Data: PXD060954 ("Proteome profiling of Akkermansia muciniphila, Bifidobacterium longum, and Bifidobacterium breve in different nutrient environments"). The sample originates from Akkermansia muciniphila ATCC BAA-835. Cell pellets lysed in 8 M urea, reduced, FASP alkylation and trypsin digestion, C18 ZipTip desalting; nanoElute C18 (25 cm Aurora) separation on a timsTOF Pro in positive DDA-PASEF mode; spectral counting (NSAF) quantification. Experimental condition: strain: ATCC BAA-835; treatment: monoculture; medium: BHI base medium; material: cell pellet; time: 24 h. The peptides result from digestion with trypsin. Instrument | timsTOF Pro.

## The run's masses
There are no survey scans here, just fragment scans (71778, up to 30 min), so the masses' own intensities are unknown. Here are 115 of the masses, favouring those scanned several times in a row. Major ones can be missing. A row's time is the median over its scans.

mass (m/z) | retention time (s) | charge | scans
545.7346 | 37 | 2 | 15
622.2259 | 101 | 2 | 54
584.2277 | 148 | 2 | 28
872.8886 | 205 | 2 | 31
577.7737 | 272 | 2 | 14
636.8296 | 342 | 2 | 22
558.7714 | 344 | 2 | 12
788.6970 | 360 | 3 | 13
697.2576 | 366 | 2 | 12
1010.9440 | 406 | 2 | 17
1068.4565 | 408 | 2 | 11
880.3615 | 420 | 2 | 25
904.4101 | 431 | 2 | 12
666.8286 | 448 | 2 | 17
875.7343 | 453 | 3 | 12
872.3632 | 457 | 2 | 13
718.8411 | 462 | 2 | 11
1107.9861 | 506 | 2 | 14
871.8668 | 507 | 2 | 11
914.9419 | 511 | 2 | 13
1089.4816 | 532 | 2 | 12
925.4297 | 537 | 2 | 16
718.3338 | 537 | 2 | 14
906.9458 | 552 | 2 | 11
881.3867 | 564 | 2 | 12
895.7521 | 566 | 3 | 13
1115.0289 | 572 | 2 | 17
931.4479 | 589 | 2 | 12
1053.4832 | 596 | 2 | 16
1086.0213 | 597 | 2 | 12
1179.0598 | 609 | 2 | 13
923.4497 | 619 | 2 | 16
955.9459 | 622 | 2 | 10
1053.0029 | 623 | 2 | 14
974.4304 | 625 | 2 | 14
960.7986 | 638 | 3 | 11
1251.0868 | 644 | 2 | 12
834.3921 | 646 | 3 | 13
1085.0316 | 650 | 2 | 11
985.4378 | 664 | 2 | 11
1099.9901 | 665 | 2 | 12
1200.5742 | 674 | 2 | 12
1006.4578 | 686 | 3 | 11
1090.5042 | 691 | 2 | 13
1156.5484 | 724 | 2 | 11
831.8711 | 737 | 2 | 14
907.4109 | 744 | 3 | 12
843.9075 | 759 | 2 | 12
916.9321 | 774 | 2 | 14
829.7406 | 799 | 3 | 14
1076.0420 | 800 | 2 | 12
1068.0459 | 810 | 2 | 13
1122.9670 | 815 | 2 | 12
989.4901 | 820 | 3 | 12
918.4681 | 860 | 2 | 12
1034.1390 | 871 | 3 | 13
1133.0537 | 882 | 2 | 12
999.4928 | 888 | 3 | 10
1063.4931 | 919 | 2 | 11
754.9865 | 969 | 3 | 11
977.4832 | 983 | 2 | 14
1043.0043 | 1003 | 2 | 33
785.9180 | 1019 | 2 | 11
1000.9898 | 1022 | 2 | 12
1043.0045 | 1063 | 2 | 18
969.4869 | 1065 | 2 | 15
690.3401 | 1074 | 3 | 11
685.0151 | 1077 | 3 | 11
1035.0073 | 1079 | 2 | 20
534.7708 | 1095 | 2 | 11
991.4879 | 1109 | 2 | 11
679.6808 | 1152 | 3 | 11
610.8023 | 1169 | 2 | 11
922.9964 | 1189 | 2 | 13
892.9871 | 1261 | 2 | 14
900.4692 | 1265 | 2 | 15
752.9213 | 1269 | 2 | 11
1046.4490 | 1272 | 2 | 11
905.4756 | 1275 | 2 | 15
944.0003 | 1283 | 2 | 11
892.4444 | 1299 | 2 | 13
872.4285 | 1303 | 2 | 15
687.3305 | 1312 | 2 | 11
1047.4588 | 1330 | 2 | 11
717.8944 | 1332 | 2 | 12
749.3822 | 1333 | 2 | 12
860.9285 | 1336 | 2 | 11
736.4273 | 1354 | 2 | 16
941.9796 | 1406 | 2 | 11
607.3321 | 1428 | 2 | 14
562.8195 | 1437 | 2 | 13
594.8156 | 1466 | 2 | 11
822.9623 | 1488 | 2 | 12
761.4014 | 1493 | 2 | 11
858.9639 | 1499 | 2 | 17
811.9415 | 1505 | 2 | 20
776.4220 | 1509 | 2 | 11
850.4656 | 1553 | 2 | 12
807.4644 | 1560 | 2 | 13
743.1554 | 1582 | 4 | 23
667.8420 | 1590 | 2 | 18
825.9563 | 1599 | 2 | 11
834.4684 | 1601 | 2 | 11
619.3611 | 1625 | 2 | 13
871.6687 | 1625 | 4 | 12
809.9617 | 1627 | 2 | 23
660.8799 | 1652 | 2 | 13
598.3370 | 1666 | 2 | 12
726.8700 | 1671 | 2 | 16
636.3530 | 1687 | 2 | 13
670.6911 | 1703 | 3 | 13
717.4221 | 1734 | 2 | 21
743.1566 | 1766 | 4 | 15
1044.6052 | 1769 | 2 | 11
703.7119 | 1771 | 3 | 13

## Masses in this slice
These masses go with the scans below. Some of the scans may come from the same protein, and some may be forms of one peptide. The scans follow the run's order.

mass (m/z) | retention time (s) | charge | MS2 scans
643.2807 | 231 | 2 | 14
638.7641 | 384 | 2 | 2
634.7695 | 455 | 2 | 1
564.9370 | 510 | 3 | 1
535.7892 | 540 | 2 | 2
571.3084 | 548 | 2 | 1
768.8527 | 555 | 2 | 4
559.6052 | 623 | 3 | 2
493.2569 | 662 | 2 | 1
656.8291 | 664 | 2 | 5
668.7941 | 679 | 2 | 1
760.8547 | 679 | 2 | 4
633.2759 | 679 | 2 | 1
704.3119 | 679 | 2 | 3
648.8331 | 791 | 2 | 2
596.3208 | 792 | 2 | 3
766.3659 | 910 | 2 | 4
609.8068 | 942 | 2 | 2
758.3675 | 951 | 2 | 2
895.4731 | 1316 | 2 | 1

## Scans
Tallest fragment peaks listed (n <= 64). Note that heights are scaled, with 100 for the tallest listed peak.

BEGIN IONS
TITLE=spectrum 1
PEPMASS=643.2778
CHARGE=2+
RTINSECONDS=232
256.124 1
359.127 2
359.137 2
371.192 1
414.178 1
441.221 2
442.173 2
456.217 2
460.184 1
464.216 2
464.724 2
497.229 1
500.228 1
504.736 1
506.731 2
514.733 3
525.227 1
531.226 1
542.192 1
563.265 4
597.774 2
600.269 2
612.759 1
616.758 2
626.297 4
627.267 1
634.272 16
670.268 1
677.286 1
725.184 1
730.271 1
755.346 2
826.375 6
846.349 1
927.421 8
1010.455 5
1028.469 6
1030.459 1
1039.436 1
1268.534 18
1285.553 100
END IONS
Assigned peaks: y_3 +HER at 441.221; y_5 +NA at 626.297; y_6 +E at 755.346; y_7 +A at 826.375; y_8 +T at 927.421; y_8^2+ at 464.216; y_9 +T at 1028.469; y_9^2+ at 514.733; y_10^2+ +P at 563.265; b_3 +C[Carbamidomethyl]PT at 359.137; b_4 +T at 460.184; b_5 +A at 531.226; y_9-H2O at 1010.455; b_4-H2O at 442.173; parent-H2O^2+ at 634.272; parent at 1285.553; int(PTTA) at 371.192
First choice: C[Carbamidomethyl]PTTAENAHER
Probability: 90%
Other candidates: none found

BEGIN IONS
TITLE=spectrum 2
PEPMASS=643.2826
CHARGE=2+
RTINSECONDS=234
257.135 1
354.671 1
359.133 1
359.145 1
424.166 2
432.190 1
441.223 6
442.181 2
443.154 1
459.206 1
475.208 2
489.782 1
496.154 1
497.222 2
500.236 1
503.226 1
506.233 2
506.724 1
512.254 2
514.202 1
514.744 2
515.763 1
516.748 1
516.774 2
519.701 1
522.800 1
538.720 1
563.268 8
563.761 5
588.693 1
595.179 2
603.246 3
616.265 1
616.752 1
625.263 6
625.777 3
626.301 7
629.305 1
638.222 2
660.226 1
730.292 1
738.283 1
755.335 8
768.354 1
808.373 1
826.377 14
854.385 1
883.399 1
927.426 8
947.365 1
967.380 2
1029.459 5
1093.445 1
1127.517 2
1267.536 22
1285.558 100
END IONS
The same precursor as scan 1 and at about the same time. Shared peaks include scan 1's b_3, y_3, y_5, y_6, y_7, y_8, y_9^2+ and y_10^2+.
Assigned peaks: y_3 +HER at 441.223; y_4 +A at 512.254; y_5 +N at 626.301; y_6 +E at 755.335; y_7 +A at 826.377; y_8 +T at 927.426; y_9^2+ +T at 514.744; y_10^2+ +P at 563.268; b_3 +C[Carbamidomethyl]PT at 359.133; y_7-H2O at 808.373; y_9-NH3^2+ at 506.233; b_4-H2O at 442.181; b_10-H2O at 1093.445; parent at 1285.558; int(PTTAE) at 500.236
First choice: C[Carbamidomethyl]PTTAENAHER
Probability: 99%
Other candidates: none found

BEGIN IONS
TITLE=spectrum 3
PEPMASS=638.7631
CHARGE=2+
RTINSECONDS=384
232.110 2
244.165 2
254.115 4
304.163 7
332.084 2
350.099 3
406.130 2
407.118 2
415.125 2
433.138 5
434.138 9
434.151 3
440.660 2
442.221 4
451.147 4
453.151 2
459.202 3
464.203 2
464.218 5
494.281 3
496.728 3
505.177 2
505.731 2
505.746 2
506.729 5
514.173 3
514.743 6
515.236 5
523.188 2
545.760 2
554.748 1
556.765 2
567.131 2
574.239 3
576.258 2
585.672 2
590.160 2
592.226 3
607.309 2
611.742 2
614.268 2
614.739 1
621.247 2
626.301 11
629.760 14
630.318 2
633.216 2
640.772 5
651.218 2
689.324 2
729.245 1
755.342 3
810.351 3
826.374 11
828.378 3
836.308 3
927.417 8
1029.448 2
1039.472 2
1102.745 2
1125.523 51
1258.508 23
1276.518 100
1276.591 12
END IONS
Relative to scan 1, this peptide measures about 9.03 Da lighter. The peaks in common include that scan's y_5, y_6, y_7, y_8, y_8^2+ and y_9^2+. Moved by the same mass: that scan's b_3 to 350.099, b_4 to 451.147.
Assigned peaks: y_2 +ER at 304.163; y_5 +NAH at 626.301; y_6 +E at 755.342; y_7 +A at 826.374; y_8 +T at 927.417; y_8^2+ at 464.218; y_9^2+ +T at 514.743; y_10 +P at 1125.523; b_3 +C[Trioxidation]PT at 350.099; b_4 +T at 451.147; b_6 +AE at 651.218; b_8 +NA at 836.308; y_9-H2O^2+ at 505.731; y_10-NH3^2+ at 554.748; b_4-H2O at 433.138; b_6-H2O at 633.216; parent-H2O^2+ at 629.760; parent at 1276.518
First choice: C[Trioxidation]PTTAENAHER
Probability: 90%
Other candidates: none found

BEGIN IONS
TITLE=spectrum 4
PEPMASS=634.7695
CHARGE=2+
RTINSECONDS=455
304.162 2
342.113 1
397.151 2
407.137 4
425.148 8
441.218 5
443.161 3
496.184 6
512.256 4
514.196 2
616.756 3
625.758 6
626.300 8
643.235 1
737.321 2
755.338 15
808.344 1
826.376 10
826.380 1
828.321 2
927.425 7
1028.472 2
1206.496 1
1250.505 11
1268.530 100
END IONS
Compared with scan 1, this peptide measures about 17.02 Da lighter. Recurring here: scan 1's y_3, y_5, y_6, y_7, y_8 and y_9. Shifted by that mass: that scan's b_3 to 342.113, b_4 to 443.161.
Assigned peaks: y_2 +ER at 304.162; y_3 +H at 441.218; y_4 +A at 512.256; y_5 +N at 626.300; y_6 +E at 755.338; y_7 +A at 826.380; y_8 +T at 927.425; y_9 +T at 1028.472; b_3 +C[Pyro-carbamidomethyl]PT at 342.113; b_4 +T at 443.161; b_5 +A at 514.196; b_6 +E at 643.235; b_8 +NA at 828.321; y_6-H2O at 737.321; b_4-H2O at 425.148; b_5-H2O at 496.184; parent-H2O^2+ at 625.758; parent at 1268.530
First choice: C[Pyro-carbamidomethyl]PTTAENAHER
Probability: 75%
Other candidates: none found

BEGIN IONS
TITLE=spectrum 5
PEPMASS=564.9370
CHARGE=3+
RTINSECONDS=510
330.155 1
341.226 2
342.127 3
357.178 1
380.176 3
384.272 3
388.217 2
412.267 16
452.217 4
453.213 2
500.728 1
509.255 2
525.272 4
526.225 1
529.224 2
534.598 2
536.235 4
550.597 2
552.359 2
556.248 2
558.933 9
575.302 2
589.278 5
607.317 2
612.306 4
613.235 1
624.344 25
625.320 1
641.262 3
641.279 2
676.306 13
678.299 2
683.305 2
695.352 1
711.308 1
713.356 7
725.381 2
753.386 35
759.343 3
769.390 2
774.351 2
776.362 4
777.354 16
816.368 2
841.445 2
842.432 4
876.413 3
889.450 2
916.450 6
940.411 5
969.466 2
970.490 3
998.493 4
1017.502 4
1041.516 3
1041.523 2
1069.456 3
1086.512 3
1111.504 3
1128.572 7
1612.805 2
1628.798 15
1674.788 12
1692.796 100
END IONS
Assigned peaks: y_4 at 452.217; y_5 +H at 589.278; y_6 +S at 676.306; y_7 +T at 777.354; y_8 +Y at 940.411; y_9 +E at 1069.456; y_11^2+ +PD at 641.279; b_3 +RIA at 341.226; b_4 +A at 412.267; b_6 +PD at 624.344; b_7 +E at 753.386; b_8 +Y at 916.450; b_9 +T at 1017.502; b_9^2+ at 509.255; y_4-CH4SO at 388.217; y_6-CH4SO at 612.306; y_7-CH4SO at 713.356; y_7-H2O at 759.343; y_7-H2O^2+ at 380.176; y_8-CH4SO at 876.413; y_9-H2O^2+ at 526.225; b_6-NH3 at 607.317; b_10-H2O at 1086.512; a_4 at 384.272; parent-H2O^3+ at 558.933; parent at 1692.796; int(PDE) at 342.127
First choice: RIAAPDEYTSHM[Oxidation]GTK
Probability: 99%
Other candidates: none found

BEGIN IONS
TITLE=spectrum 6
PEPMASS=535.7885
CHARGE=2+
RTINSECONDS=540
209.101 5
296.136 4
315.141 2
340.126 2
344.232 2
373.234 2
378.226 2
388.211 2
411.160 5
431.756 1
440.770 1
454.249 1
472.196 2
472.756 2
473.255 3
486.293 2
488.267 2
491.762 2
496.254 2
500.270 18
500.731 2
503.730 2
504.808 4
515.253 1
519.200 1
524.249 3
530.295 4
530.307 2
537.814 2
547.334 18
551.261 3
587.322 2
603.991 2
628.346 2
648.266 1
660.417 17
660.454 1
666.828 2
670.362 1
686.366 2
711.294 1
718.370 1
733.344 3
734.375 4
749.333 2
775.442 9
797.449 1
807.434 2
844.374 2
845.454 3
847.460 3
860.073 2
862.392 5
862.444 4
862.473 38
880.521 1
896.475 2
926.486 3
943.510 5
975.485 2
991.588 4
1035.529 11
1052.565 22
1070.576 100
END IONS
Assigned peaks: y_4 at 547.334; y_5 +I at 660.417; y_6 +D at 775.442; y_7 +S at 862.473; y_8^2+ +H at 500.270; b_2 +AH at 209.101; b_3 +S at 296.136; b_4 +D at 411.160; b_5 +I at 524.249; y_4-NH3 at 530.307; y_7-NH3 at 845.454; y_8-NH3^2+ at 491.762; parent at 1070.576; int(HSD) at 340.126
First choice: AHSDIPFKR
Probability: 99%
Other candidates: none found

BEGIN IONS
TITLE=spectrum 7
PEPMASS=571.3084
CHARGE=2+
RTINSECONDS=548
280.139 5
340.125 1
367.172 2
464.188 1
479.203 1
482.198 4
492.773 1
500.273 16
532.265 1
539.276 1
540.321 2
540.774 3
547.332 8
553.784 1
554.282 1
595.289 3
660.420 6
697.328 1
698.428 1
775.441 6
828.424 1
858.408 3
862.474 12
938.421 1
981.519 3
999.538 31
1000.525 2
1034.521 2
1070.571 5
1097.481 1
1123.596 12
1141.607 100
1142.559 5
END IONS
Relative to scan 6, the neutral mass is about 71.04 Da heavier. Recurring here: that scan's y_4, y_5, y_6, y_7 and y_8^2+. Moved by the same mass: scan 6's b_2 to 280.139 (b_3 here), b_3 to 367.172 (b_4 here), b_4 to 482.198 (b_5 here), b_5 to 595.289 (b_6 here).
Assigned peaks: y_4 at 547.332; y_5 +I at 660.420; y_6 +D at 775.441; y_7 +S at 862.474; y_8 +H at 999.538; y_8^2+ at 500.273; y_9 +A at 1070.571; b_3 +AAH at 280.139; b_4 +S at 367.172; b_5 +D at 482.198; b_6 +I at 595.289; y_8-H2O at 981.519; b_5-H2O at 464.188; parent at 1141.607; int(HSD) at 340.125
First choice: AAHSDIPFKR
Probability: 99%
Other candidates: none found

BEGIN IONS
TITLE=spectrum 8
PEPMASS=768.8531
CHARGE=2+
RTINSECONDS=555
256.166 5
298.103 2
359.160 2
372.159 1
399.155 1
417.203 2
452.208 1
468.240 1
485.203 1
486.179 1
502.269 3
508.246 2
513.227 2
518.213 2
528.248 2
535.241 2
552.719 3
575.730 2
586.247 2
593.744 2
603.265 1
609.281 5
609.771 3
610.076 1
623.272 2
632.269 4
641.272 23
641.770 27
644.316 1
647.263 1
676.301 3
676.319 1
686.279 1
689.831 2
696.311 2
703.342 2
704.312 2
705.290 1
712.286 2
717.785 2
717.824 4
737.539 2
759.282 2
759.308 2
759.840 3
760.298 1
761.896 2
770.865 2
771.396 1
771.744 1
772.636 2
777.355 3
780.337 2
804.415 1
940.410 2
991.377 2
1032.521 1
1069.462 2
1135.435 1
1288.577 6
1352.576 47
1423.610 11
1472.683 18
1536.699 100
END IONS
Compared with scan 5, the neutral mass is about 156.10 Da lighter. Recurring here: that scan's y_4, y_6, y_7, y_8, y_9 and y_11^2+. Moved by the same mass: that scan's b_4 to 256.166 (b_3 here), b_6 to 468.240 (b_5 here).
Assigned peaks: y_4 at 452.208; y_6 +SH at 676.301; y_7 +T at 777.355; y_8 +Y at 940.410; y_9 +E at 1069.462; y_9^2+ at 535.241; y_11^2+ +PD at 641.272; y_12 +A at 1352.576; y_13 +A at 1423.610; b_3 +IAA at 256.166; b_5 +PD at 468.240; y_11-H2O^2+ at 632.269; y_12-CH4SO at 1288.577; parent-H2O^2+ at 759.840; parent at 1536.699; y_11^2+ iso1 at 641.770
First choice: IAAPDEYTSHM[Oxidation]GTK
Probability: 99%
Other candidates: none found

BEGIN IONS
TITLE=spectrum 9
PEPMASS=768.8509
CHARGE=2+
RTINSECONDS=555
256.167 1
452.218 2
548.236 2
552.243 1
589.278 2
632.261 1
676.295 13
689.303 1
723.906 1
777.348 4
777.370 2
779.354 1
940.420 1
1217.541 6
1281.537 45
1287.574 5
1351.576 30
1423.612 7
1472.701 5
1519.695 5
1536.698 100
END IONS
The same precursor as scan 8 and at about the same time. Shared peaks include that scan's b_3, y_4, y_6, y_7, y_8 and y_13.
Assigned peaks: y_4 at 452.218; y_5 +H at 589.278; y_6 +S at 676.295; y_7 +T at 777.348; y_8 +Y at 940.420; y_11 +PDE at 1281.537; y_13 +AA at 1423.612; b_3 +IAA at 256.167; y_11-CH4SO at 1217.541; y_11-H2O^2+ at 632.261; parent at 1536.698
First choice: IAAPDEYTSHM[Oxidation]GTK
Probability: 99%
Other candidates: none found

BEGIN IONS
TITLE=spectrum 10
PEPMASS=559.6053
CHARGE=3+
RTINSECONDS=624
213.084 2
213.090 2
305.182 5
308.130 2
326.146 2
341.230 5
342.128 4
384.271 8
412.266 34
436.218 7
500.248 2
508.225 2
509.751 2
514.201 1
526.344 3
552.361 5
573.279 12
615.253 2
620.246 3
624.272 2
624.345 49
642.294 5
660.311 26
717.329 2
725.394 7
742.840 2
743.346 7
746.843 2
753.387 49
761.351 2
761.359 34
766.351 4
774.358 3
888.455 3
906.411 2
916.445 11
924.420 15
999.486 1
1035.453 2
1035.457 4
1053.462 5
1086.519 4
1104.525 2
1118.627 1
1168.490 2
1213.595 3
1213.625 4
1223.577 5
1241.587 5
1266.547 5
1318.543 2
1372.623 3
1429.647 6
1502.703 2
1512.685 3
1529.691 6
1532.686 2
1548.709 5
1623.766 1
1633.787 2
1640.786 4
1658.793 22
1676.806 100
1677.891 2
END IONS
Relative to scan 5, the neutral mass is about 16.00 Da lighter. Shared peaks include scan 5's b_3, b_4, b_6, b_7 and b_8. Moved by the same mass: that scan's y_4 to 436.218, y_5 to 573.279, y_6 to 660.311, y_7 to 761.359, y_8 to 924.420.
Assigned peaks: y_3 +GTK at 305.182; y_4 +M at 436.218; y_5 +H at 573.279; y_6 +S at 660.311; y_7 +T at 761.359; y_8 +Y at 924.420; y_9 +E at 1053.462; y_10 +D at 1168.490; b_3 +RIA at 341.230; b_4 +A at 412.266; b_6 +PD at 624.345; b_7 +E at 753.387; b_8 +Y at 916.445; b_10 +TS at 1104.525; b_11 +H at 1241.587; b_12 +M at 1372.623; b_13 +G at 1429.647; y_7-H2O at 743.346; y_8-H2O at 906.411; y_9-H2O at 1035.457; y_11-H2O^2+ at 624.272; y_14-H2O at 1502.703; b_9-H2O at 999.486; b_9-H2O^2+ at 500.248; b_10-H2O at 1086.519; b_11-H2O at 1223.577; b_14-H2O at 1512.685; a_4 at 384.271; a_7 at 725.394; a_8 at 888.455; a_11 at 1213.595; parent at 1676.806; int(PD) at 213.084; int(TSH) at 326.146; int(PDE) at 342.128
First choice: RIAAPDEYTSHMGTK
Probability: 99%
Other candidates: none found

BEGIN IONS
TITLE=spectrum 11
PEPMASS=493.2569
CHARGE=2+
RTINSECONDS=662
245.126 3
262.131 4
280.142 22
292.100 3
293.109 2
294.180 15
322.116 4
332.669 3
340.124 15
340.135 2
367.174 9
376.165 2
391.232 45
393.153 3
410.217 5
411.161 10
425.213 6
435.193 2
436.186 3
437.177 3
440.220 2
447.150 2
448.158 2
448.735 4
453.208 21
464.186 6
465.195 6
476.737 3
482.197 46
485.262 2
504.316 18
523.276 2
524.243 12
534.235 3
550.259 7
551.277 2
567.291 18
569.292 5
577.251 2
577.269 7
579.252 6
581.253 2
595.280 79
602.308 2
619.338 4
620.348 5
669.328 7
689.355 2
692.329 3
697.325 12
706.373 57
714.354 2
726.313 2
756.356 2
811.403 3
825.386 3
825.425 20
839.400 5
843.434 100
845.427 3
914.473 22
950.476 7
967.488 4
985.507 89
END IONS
Against scan 7, this peptide measures about 156.10 Da lighter. Shared peaks include that scan's b_3, b_4, b_5 and b_6. Shifted by that mass: that scan's y_4 to 391.232 (y_3 here), y_5 to 504.316 (y_4 here), y_6 to 619.338 (y_5 here), y_7 to 706.373 (y_6 here), y_8 to 843.434 (y_7 here).
Assigned peaks: y_2 +FK at 294.180; y_3 +P at 391.232; y_4 +I at 504.316; y_5 +D at 619.338; y_6 +S at 706.373; y_7 +H at 843.434; y_8 +A at 914.473; b_3 +AAH at 280.142; b_4 +S at 367.174; b_5 +D at 482.197; b_6 +I at 595.280; b_7 +P at 692.329; b_8 +F at 839.400; y_6-NH3 at 689.355; y_7-H2O at 825.425; y_8-H2O^2+ at 448.735; b_3-H2O at 262.131; b_5-H2O at 464.186; b_6-H2O at 577.269; a_8 at 811.403; parent at 985.507; int(PF) at 245.126; int(HSD-H2O) at 322.116; int(HSD) at 340.124; int(AHSD) at 411.161; int(HSDI) at 453.208
First choice: AAHSDIPFK
Probability: 99%
Other candidates: none found

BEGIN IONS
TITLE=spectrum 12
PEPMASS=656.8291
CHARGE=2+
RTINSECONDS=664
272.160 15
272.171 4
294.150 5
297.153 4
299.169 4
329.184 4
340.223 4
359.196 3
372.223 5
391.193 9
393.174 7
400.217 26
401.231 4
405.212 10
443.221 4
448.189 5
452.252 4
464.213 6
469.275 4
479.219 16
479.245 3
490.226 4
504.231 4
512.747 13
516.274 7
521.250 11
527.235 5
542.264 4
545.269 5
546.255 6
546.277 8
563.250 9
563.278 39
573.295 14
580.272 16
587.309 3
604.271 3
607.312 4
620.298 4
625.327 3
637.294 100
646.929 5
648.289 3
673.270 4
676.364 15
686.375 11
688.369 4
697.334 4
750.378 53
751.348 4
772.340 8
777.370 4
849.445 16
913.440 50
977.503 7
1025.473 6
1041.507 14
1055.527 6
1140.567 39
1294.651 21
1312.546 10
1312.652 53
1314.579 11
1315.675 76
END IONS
Assigned peaks: y_2 +M[Oxidation]K at 294.150; y_4 +GQ at 479.219; y_5 +T at 580.272; y_6 +G at 637.294; y_7 +I at 750.378; y_8 +Y at 913.440; y_9 +Q at 1041.507; y_9^2+ at 521.250; y_10 +V at 1140.567; b_3 +TAV at 272.160; b_4 +Q at 400.217; b_5 +Y at 563.278; b_6 +I at 676.364; y_5-CH4SO at 516.274; y_5-NH3 at 563.250; y_6-CH4SO at 573.295; y_7-CH4SO at 686.375; y_8-CH4SO at 849.445; y_9-CH4SO at 977.503; y_9-NH3^2+ at 512.747; b_5-H2O at 545.269; b_5-NH3 at 546.255; a_4 at 372.223; parent at 1312.652; int(AVQ) at 299.169; int(VQY) at 391.193; int(QYI) at 405.212
First choice: TAVQYIGTGQM[Oxidation]K
Probability: 99%
Other candidates: none found

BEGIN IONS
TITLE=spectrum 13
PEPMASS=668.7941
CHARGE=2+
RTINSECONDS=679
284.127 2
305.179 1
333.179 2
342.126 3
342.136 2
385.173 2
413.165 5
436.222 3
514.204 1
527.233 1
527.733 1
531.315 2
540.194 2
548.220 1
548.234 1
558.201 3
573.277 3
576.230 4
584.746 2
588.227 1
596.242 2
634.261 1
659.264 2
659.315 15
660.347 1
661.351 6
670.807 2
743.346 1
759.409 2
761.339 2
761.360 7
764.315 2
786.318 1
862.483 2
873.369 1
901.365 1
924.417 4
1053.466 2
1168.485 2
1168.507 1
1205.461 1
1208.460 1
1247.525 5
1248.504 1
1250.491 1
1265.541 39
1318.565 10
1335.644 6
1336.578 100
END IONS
Compared with scan 10, this peptide measures about 340.22 Da lighter. Shared peaks include that scan's y_3, y_4, y_5, y_7, y_8, y_9 and y_10. Shifted by that mass: that scan's b_6 to 284.127 (b_3 here), b_7 to 413.165 (b_4 here), b_8 to 576.230 (b_5 here), b_10 to 764.315 (b_7 here), b_11 to 901.365 (b_8 here).
Assigned peaks: y_3 +GTK at 305.179; y_4 +M at 436.222; y_5 +H at 573.277; y_7 +TS at 761.360; y_8 +Y at 924.417; y_9 +E at 1053.466; y_9^2+ at 527.233; y_10 +D at 1168.485; y_10^2+ at 584.746; y_11 +P at 1265.541; b_3 +APD at 284.127; b_4 +E at 413.165; b_5 +Y at 576.230; b_7 +TS at 764.315; b_8 +H at 901.365; y_7-H2O at 743.346; y_11-H2O at 1247.525; y_11-NH3 at 1248.504; b_6-H2O at 659.264; a_4 at 385.173; a_5 at 548.234; a_8 at 873.369; parent at 1336.578; int(PDE) at 342.126; y_9^2+ iso1 at 527.733
First choice: APDEYTSHMGTK
Probability: 99%
Other candidates: none found

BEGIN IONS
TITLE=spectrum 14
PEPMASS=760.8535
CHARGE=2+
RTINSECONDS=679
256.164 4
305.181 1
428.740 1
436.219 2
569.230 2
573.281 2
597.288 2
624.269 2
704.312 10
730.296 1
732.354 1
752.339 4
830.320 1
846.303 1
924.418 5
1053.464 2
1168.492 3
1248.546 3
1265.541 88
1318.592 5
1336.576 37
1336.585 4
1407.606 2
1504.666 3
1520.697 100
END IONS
Relative to scan 9, this peptide measures about 15.99 Da lighter. Recurring here: that scan's b_3. Shifted by that mass: scan 9's y_4 to 436.219, y_5 to 573.281, y_8 to 924.418, y_11 to 1265.541, y_13 to 1407.606.
Assigned peaks: y_3 +GTK at 305.181; y_4 +M at 436.219; y_5 +H at 573.281; y_8 +YTS at 924.418; y_9 +E at 1053.464; y_10 +D at 1168.492; y_11 +P at 1265.541; y_12 +A at 1336.585; y_13 +A at 1407.606; y_13^2+ at 704.312; b_3 +IAA at 256.164; b_6 +PDE at 597.288; y_11-H2O^2+ at 624.269; parent-NH3^2+ at 752.339; parent at 1520.697
First choice: IAAPDEYTSHMGTK
Probability: 99%
Other candidates: none found

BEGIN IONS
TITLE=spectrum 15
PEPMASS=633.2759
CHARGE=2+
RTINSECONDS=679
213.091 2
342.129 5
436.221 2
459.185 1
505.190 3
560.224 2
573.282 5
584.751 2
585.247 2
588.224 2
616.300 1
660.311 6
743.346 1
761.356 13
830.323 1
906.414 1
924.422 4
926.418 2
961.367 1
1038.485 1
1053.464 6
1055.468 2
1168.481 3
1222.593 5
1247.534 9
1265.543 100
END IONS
Against scan 13, this peptide measures about 71.04 Da lighter. The peaks in common include scan 13's y_4, y_5, y_7, y_8, y_9, y_10 and y_10^2+. Shifted by that mass: scan 13's b_3 to 213.091 (b_2 here), b_4 to 342.129 (b_3 here), b_5 to 505.190 (b_4 here), b_8 to 830.323 (b_7 here).
Assigned peaks: y_4 at 436.221; y_5 +H at 573.282; y_6 +S at 660.311; y_7 +T at 761.356; y_8 +Y at 924.422; y_9 +E at 1053.464; y_10 +D at 1168.481; y_10^2+ at 584.751; b_2 +PD at 213.091; b_3 +E at 342.129; b_4 +Y at 505.190; b_7 +TSH at 830.323; b_8 +M at 961.367; b_10^2+ +GT at 560.224; y_7-H2O at 743.346; y_8-H2O at 906.414; b_5-H2O at 588.224; parent at 1265.543; y_10^2+ iso1 at 585.247
First choice: PDEYTSHMGTK
Probability: 99%
Other candidates: none found

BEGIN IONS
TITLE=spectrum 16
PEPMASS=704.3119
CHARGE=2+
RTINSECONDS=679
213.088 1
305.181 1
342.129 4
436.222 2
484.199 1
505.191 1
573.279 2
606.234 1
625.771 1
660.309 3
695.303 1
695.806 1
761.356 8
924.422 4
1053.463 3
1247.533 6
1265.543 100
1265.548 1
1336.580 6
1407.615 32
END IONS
Against scan 13, the neutral mass is about 71.04 Da heavier. The peaks in common include that scan's y_3, y_4, y_5, y_7, y_8, y_9 and y_11. Shifted by that mass: that scan's b_4 to 484.199 (b_5 here).
Assigned peaks: y_3 +GTK at 305.181; y_4 +M at 436.222; y_5 +H at 573.279; y_6 +S at 660.309; y_7 +T at 761.356; y_8 +Y at 924.422; y_9 +E at 1053.463; y_11 +PD at 1265.548; y_12 +A at 1336.580; b_5 at 484.199; y_11-H2O at 1247.533; parent-H2O^2+ at 695.303; parent-NH3^2+ at 695.806; parent at 1407.615; int(PDE) at 342.129; int(PDEY) at 505.191
First choice: AAPDEYTSHMGTK
Probability: 99%
Other candidates: none found

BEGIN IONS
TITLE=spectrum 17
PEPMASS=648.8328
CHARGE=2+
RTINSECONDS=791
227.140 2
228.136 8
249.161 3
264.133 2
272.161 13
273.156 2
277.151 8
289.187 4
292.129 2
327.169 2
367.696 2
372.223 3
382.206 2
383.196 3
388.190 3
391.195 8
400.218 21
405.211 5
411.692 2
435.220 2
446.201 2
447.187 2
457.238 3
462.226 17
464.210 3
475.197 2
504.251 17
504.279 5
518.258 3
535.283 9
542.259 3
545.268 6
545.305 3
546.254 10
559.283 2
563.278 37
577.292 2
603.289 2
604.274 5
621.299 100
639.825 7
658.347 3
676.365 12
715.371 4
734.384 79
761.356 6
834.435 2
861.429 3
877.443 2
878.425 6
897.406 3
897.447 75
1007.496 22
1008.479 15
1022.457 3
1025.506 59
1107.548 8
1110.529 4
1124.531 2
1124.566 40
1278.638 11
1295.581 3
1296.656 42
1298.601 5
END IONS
Compared with scan 12, this peptide measures about 15.99 Da lighter. Recurring here: scan 12's b_3, b_4, b_5 and b_6. Moved by the same mass: that scan's y_6 to 621.299, y_7 to 734.384, y_8 to 897.447, y_9 to 1025.506, y_10 to 1124.566.
Assigned peaks: y_6 at 621.299; y_7 +I at 734.384; y_7^2+ at 367.696; y_8 +Y at 897.447; y_9 +Q at 1025.506; y_10 +V at 1124.566; b_3 +TAV at 272.161; b_4 +Q at 400.218; b_5 +Y at 563.278; b_6 +I at 676.365; b_8 +GT at 834.435; y_4-NH3 at 446.201; y_6-H2O at 603.289; y_6-NH3 at 604.274; y_9-H2O at 1007.496; y_9-NH3 at 1008.479; y_9-H2O^2+ at 504.251; y_10-NH3 at 1107.548; b_4-H2O at 382.206; b_4-NH3 at 383.196; b_5-H2O at 545.268; b_5-NH3 at 546.254; b_6-H2O at 658.347; b_7-H2O at 715.371; a_4 at 372.223; a_5 at 535.283; parent-H2O^2+ at 639.825; parent at 1296.656; int(QY-CO) at 264.133; int(QY) at 292.129; int(VQY) at 391.195; int(QYI) at 405.211; int(YIGT) at 435.220; int(VQYI) at 504.279
First choice: TAVQYIGTGQMK
Probability: 99%
Other candidates: none found

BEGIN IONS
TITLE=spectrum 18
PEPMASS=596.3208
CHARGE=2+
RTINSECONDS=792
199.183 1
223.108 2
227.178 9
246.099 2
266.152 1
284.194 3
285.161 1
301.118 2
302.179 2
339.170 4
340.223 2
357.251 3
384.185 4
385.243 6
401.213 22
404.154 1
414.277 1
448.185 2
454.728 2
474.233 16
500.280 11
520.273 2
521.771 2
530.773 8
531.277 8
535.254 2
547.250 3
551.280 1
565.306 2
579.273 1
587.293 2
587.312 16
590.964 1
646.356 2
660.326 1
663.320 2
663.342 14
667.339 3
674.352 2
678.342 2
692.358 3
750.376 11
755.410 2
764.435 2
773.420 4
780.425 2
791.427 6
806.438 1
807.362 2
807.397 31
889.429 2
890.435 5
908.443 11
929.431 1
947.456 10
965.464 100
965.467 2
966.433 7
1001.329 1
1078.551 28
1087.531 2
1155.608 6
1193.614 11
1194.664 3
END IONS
Assigned peaks: y_3 +PER at 401.213; y_4 +V at 500.280; y_5 +Y at 663.342; y_6 +S at 750.376; y_7 +G at 807.397; y_8 +T at 908.443; y_8^2+ at 454.728; y_9 +G at 965.467; y_10 +I at 1078.551; b_2 +II at 227.178; b_3 +G at 284.194; b_4 +T at 385.243; b_7 +GSY at 692.358; b_8 +V at 791.427; y_3-NH3 at 384.185; y_8-H2O at 890.435; y_9-H2O at 947.456; y_9-H2O^2+ at 474.233; y_10-H2O^2+ at 530.773; b_7-H2O at 674.352; b_8-H2O at 773.420; a_2 at 199.183; a_4 at 357.251; parent-H2O^2+ at 587.312; y_10-H2O^2+ iso1 at 531.277
First choice: IIGTGSYVPER
Probability: 99%
Other candidates: none found

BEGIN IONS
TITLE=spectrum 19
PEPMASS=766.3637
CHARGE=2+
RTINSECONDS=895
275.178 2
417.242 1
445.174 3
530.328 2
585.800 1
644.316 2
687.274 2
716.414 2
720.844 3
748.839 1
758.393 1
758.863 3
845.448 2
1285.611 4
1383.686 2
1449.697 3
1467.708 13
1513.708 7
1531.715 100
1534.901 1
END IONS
Assigned peaks: y_3 +IER at 417.242; y_4 +I at 530.328; y_5 +W at 716.414; y_6 +E at 845.448; y_9^2+ +TSH at 585.800; y_10 +D at 1285.611; b_6 at 687.274; b_4-H2O at 445.174; parent at 1531.715
First choice: M[Oxidation]VDTSHEWIIER
Probability: 90%
Other candidates: none found

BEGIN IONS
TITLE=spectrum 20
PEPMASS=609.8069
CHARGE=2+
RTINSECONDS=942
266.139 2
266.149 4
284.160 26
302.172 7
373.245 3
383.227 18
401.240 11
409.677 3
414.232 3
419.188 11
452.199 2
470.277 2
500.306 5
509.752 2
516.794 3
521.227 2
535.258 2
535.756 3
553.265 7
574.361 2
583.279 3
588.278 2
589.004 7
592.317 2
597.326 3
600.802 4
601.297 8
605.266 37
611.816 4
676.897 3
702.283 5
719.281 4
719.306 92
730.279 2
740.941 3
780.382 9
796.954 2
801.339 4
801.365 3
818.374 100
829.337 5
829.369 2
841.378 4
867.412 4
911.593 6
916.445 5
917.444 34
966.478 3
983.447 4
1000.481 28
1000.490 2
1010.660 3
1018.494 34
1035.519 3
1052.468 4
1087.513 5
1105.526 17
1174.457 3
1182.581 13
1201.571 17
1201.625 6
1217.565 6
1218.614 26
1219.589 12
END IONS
Assigned peaks: y_3 +EDR at 419.188; y_4 +W at 605.266; y_5 +N at 719.306; y_6 +V at 818.374; y_7 +V at 917.444; y_8 +T at 1018.494; y_8^2+ at 509.752; y_9 +S at 1105.526; y_9^2+ at 553.265; b_3 +LST at 302.172; b_4 +V at 401.240; b_5 +V at 500.306; y_5-NH3 at 702.283; y_8-H2O at 1000.481; y_9-H2O at 1087.513; b_3-H2O at 284.160; b_4-H2O at 383.227; b_6-NH3 at 597.326; a_4 at 373.245; parent-H2O^2+ at 600.802; parent-NH3^2+ at 601.297; parent at 1218.614; int(TVVN) at 414.232
First choice: LSTVVNWEDR
Probability: 99%
Other candidates: none found

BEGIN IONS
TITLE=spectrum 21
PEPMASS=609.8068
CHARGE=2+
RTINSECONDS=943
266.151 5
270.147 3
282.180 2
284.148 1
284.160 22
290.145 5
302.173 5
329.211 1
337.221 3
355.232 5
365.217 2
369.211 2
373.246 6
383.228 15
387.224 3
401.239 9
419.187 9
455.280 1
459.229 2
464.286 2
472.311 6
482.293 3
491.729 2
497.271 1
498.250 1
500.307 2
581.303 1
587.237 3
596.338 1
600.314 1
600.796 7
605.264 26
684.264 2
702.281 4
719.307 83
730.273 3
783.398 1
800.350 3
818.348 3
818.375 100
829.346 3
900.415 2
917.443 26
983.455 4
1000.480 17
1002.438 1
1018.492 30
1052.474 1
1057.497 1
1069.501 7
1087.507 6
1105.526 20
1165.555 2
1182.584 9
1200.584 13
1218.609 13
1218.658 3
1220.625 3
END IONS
The same precursor as scan 20 and at about the same time. Shared peaks include that scan's b_5, y_3, y_4, y_5, y_6, y_7, y_8 and y_9.
Assigned peaks: y_2 +DR at 290.145; y_3 +E at 419.187; y_4 +W at 605.264; y_5 +N at 719.307; y_6 +V at 818.375; y_7 +V at 917.443; y_7^2+ at 459.229; y_8 +T at 1018.492; y_9 +S at 1105.526; b_3 +LST at 302.173; b_4 +V at 401.239; b_5 +V at 500.307; y_5-NH3 at 702.281; y_7-NH3 at 900.415; y_8-H2O at 1000.480; y_9-H2O at 1087.507; b_3-H2O at 284.160; b_4-H2O at 383.228; b_5-H2O at 482.293; b_6-H2O at 596.338; b_7-NH3 at 783.398; a_4 at 373.246; a_5 at 472.311; parent-H2O^2+ at 600.796; parent at 1218.609; int(STVV) at 387.224
First choice: LSTVVNWEDR
Probability: 99%
Other candidates: none found

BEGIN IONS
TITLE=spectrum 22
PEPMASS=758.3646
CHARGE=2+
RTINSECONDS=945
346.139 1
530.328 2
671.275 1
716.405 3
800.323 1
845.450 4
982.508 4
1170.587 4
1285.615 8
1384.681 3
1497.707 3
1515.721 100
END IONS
Compared with scan 19, this peptide measures about 16.00 Da lighter. The peaks in common include that scan's y_4, y_5, y_6 and y_10. Shifted by that mass: scan 19's b_6 to 671.275.
Assigned peaks: y_4 at 530.328; y_5 +W at 716.405; y_6 +E at 845.450; y_7 +H at 982.508; y_9 +TS at 1170.587; y_10 +D at 1285.615; y_11 +V at 1384.681; b_3 +MVD at 346.139; b_6 +TSH at 671.275; b_7 +E at 800.323; parent at 1515.721
First choice: MVDTSHEWIIER
Probability: 99%
Other candidates: none found

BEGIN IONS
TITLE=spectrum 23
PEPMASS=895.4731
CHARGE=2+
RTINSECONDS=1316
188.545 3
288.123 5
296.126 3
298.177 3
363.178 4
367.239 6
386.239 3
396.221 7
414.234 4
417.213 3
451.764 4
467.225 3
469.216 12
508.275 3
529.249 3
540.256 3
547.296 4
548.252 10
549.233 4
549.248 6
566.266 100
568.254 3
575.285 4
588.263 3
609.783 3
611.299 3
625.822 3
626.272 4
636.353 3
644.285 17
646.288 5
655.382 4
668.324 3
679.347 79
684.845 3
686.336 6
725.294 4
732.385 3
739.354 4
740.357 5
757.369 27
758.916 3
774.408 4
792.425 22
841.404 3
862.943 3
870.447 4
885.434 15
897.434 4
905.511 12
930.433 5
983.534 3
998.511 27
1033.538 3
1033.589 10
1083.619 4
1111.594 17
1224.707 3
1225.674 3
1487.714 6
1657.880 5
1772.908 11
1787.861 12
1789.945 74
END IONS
Assigned peaks: y_4 at 469.216; y_5 +P at 566.266; y_6 +I at 679.347; y_7 +I at 792.425; y_8 +L at 905.511; y_9 +Q at 1033.589; b_5 at 414.234; b_7 +DD at 644.285; b_8 +I at 757.369; b_9 +Q at 885.434; b_10 +L at 998.511; b_11 +I at 1111.594; b_16 at 1657.880; y_5-NH3 at 549.248; b_5-H2O at 396.221; b_7-H2O at 626.272; b_8-H2O at 739.354; a_5 at 386.239; parent at 1789.945; int(PHQ) at 363.178
First choice: AGLTADDIQLIIPHQAN
Probability: 99%
Other candidates: none found

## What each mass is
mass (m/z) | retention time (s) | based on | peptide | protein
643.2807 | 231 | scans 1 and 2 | C[Carbamidomethyl]PTTAENAHER | fabH
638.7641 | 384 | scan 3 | C[Trioxidation]PTTAENAHER | fabH
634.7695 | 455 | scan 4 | C[Pyro-carbamidomethyl]PTTAENAHER (uncertain) | fabH, if the peptide is right
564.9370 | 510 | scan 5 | RIAAPDEYTSHM[Oxidation]GTK | fabH
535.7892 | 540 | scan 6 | AHSDIPFKR | fabH
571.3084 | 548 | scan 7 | AAHSDIPFKR | fabH
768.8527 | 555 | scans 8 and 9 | IAAPDEYTSHM[Oxidation]GTK | fabH
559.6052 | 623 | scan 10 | RIAAPDEYTSHMGTK | fabH
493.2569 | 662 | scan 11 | AAHSDIPFK | fabH
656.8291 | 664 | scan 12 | TAVQYIGTGQM[Oxidation]K | fabH
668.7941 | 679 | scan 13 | APDEYTSHMGTK | fabH
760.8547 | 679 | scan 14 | IAAPDEYTSHMGTK | fabH
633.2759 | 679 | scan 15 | PDEYTSHMGTK | fabH
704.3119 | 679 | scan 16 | AAPDEYTSHMGTK | fabH
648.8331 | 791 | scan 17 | TAVQYIGTGQMK | fabH
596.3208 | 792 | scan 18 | IIGTGSYVPER | fabH
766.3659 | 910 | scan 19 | M[Oxidation]VDTSHEWIIER | fabH
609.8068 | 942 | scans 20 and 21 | LSTVVNWEDR | fabH
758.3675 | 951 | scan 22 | MVDTSHEWIIER | fabH
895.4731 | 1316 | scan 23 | AGLTADDIQLIIPHQAN | fabH

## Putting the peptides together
- Scans 1, 2, 3, 5, 6, 7, 8, 9, 10, 11, 12, 13, 14, 15, 16, 17, 18, 19, 20, 21, 22 and 23: 14 peptides of Beta-ketoacyl-[acyl-carrier-protein] synthase III (fabH, B2UPJ0). These scans cover residues 2-11, 16-26, 36-47, 54-68, 132-143, 153-162, 213-223 and 253-269 of its 339 residues. Scan 4 may belong here too.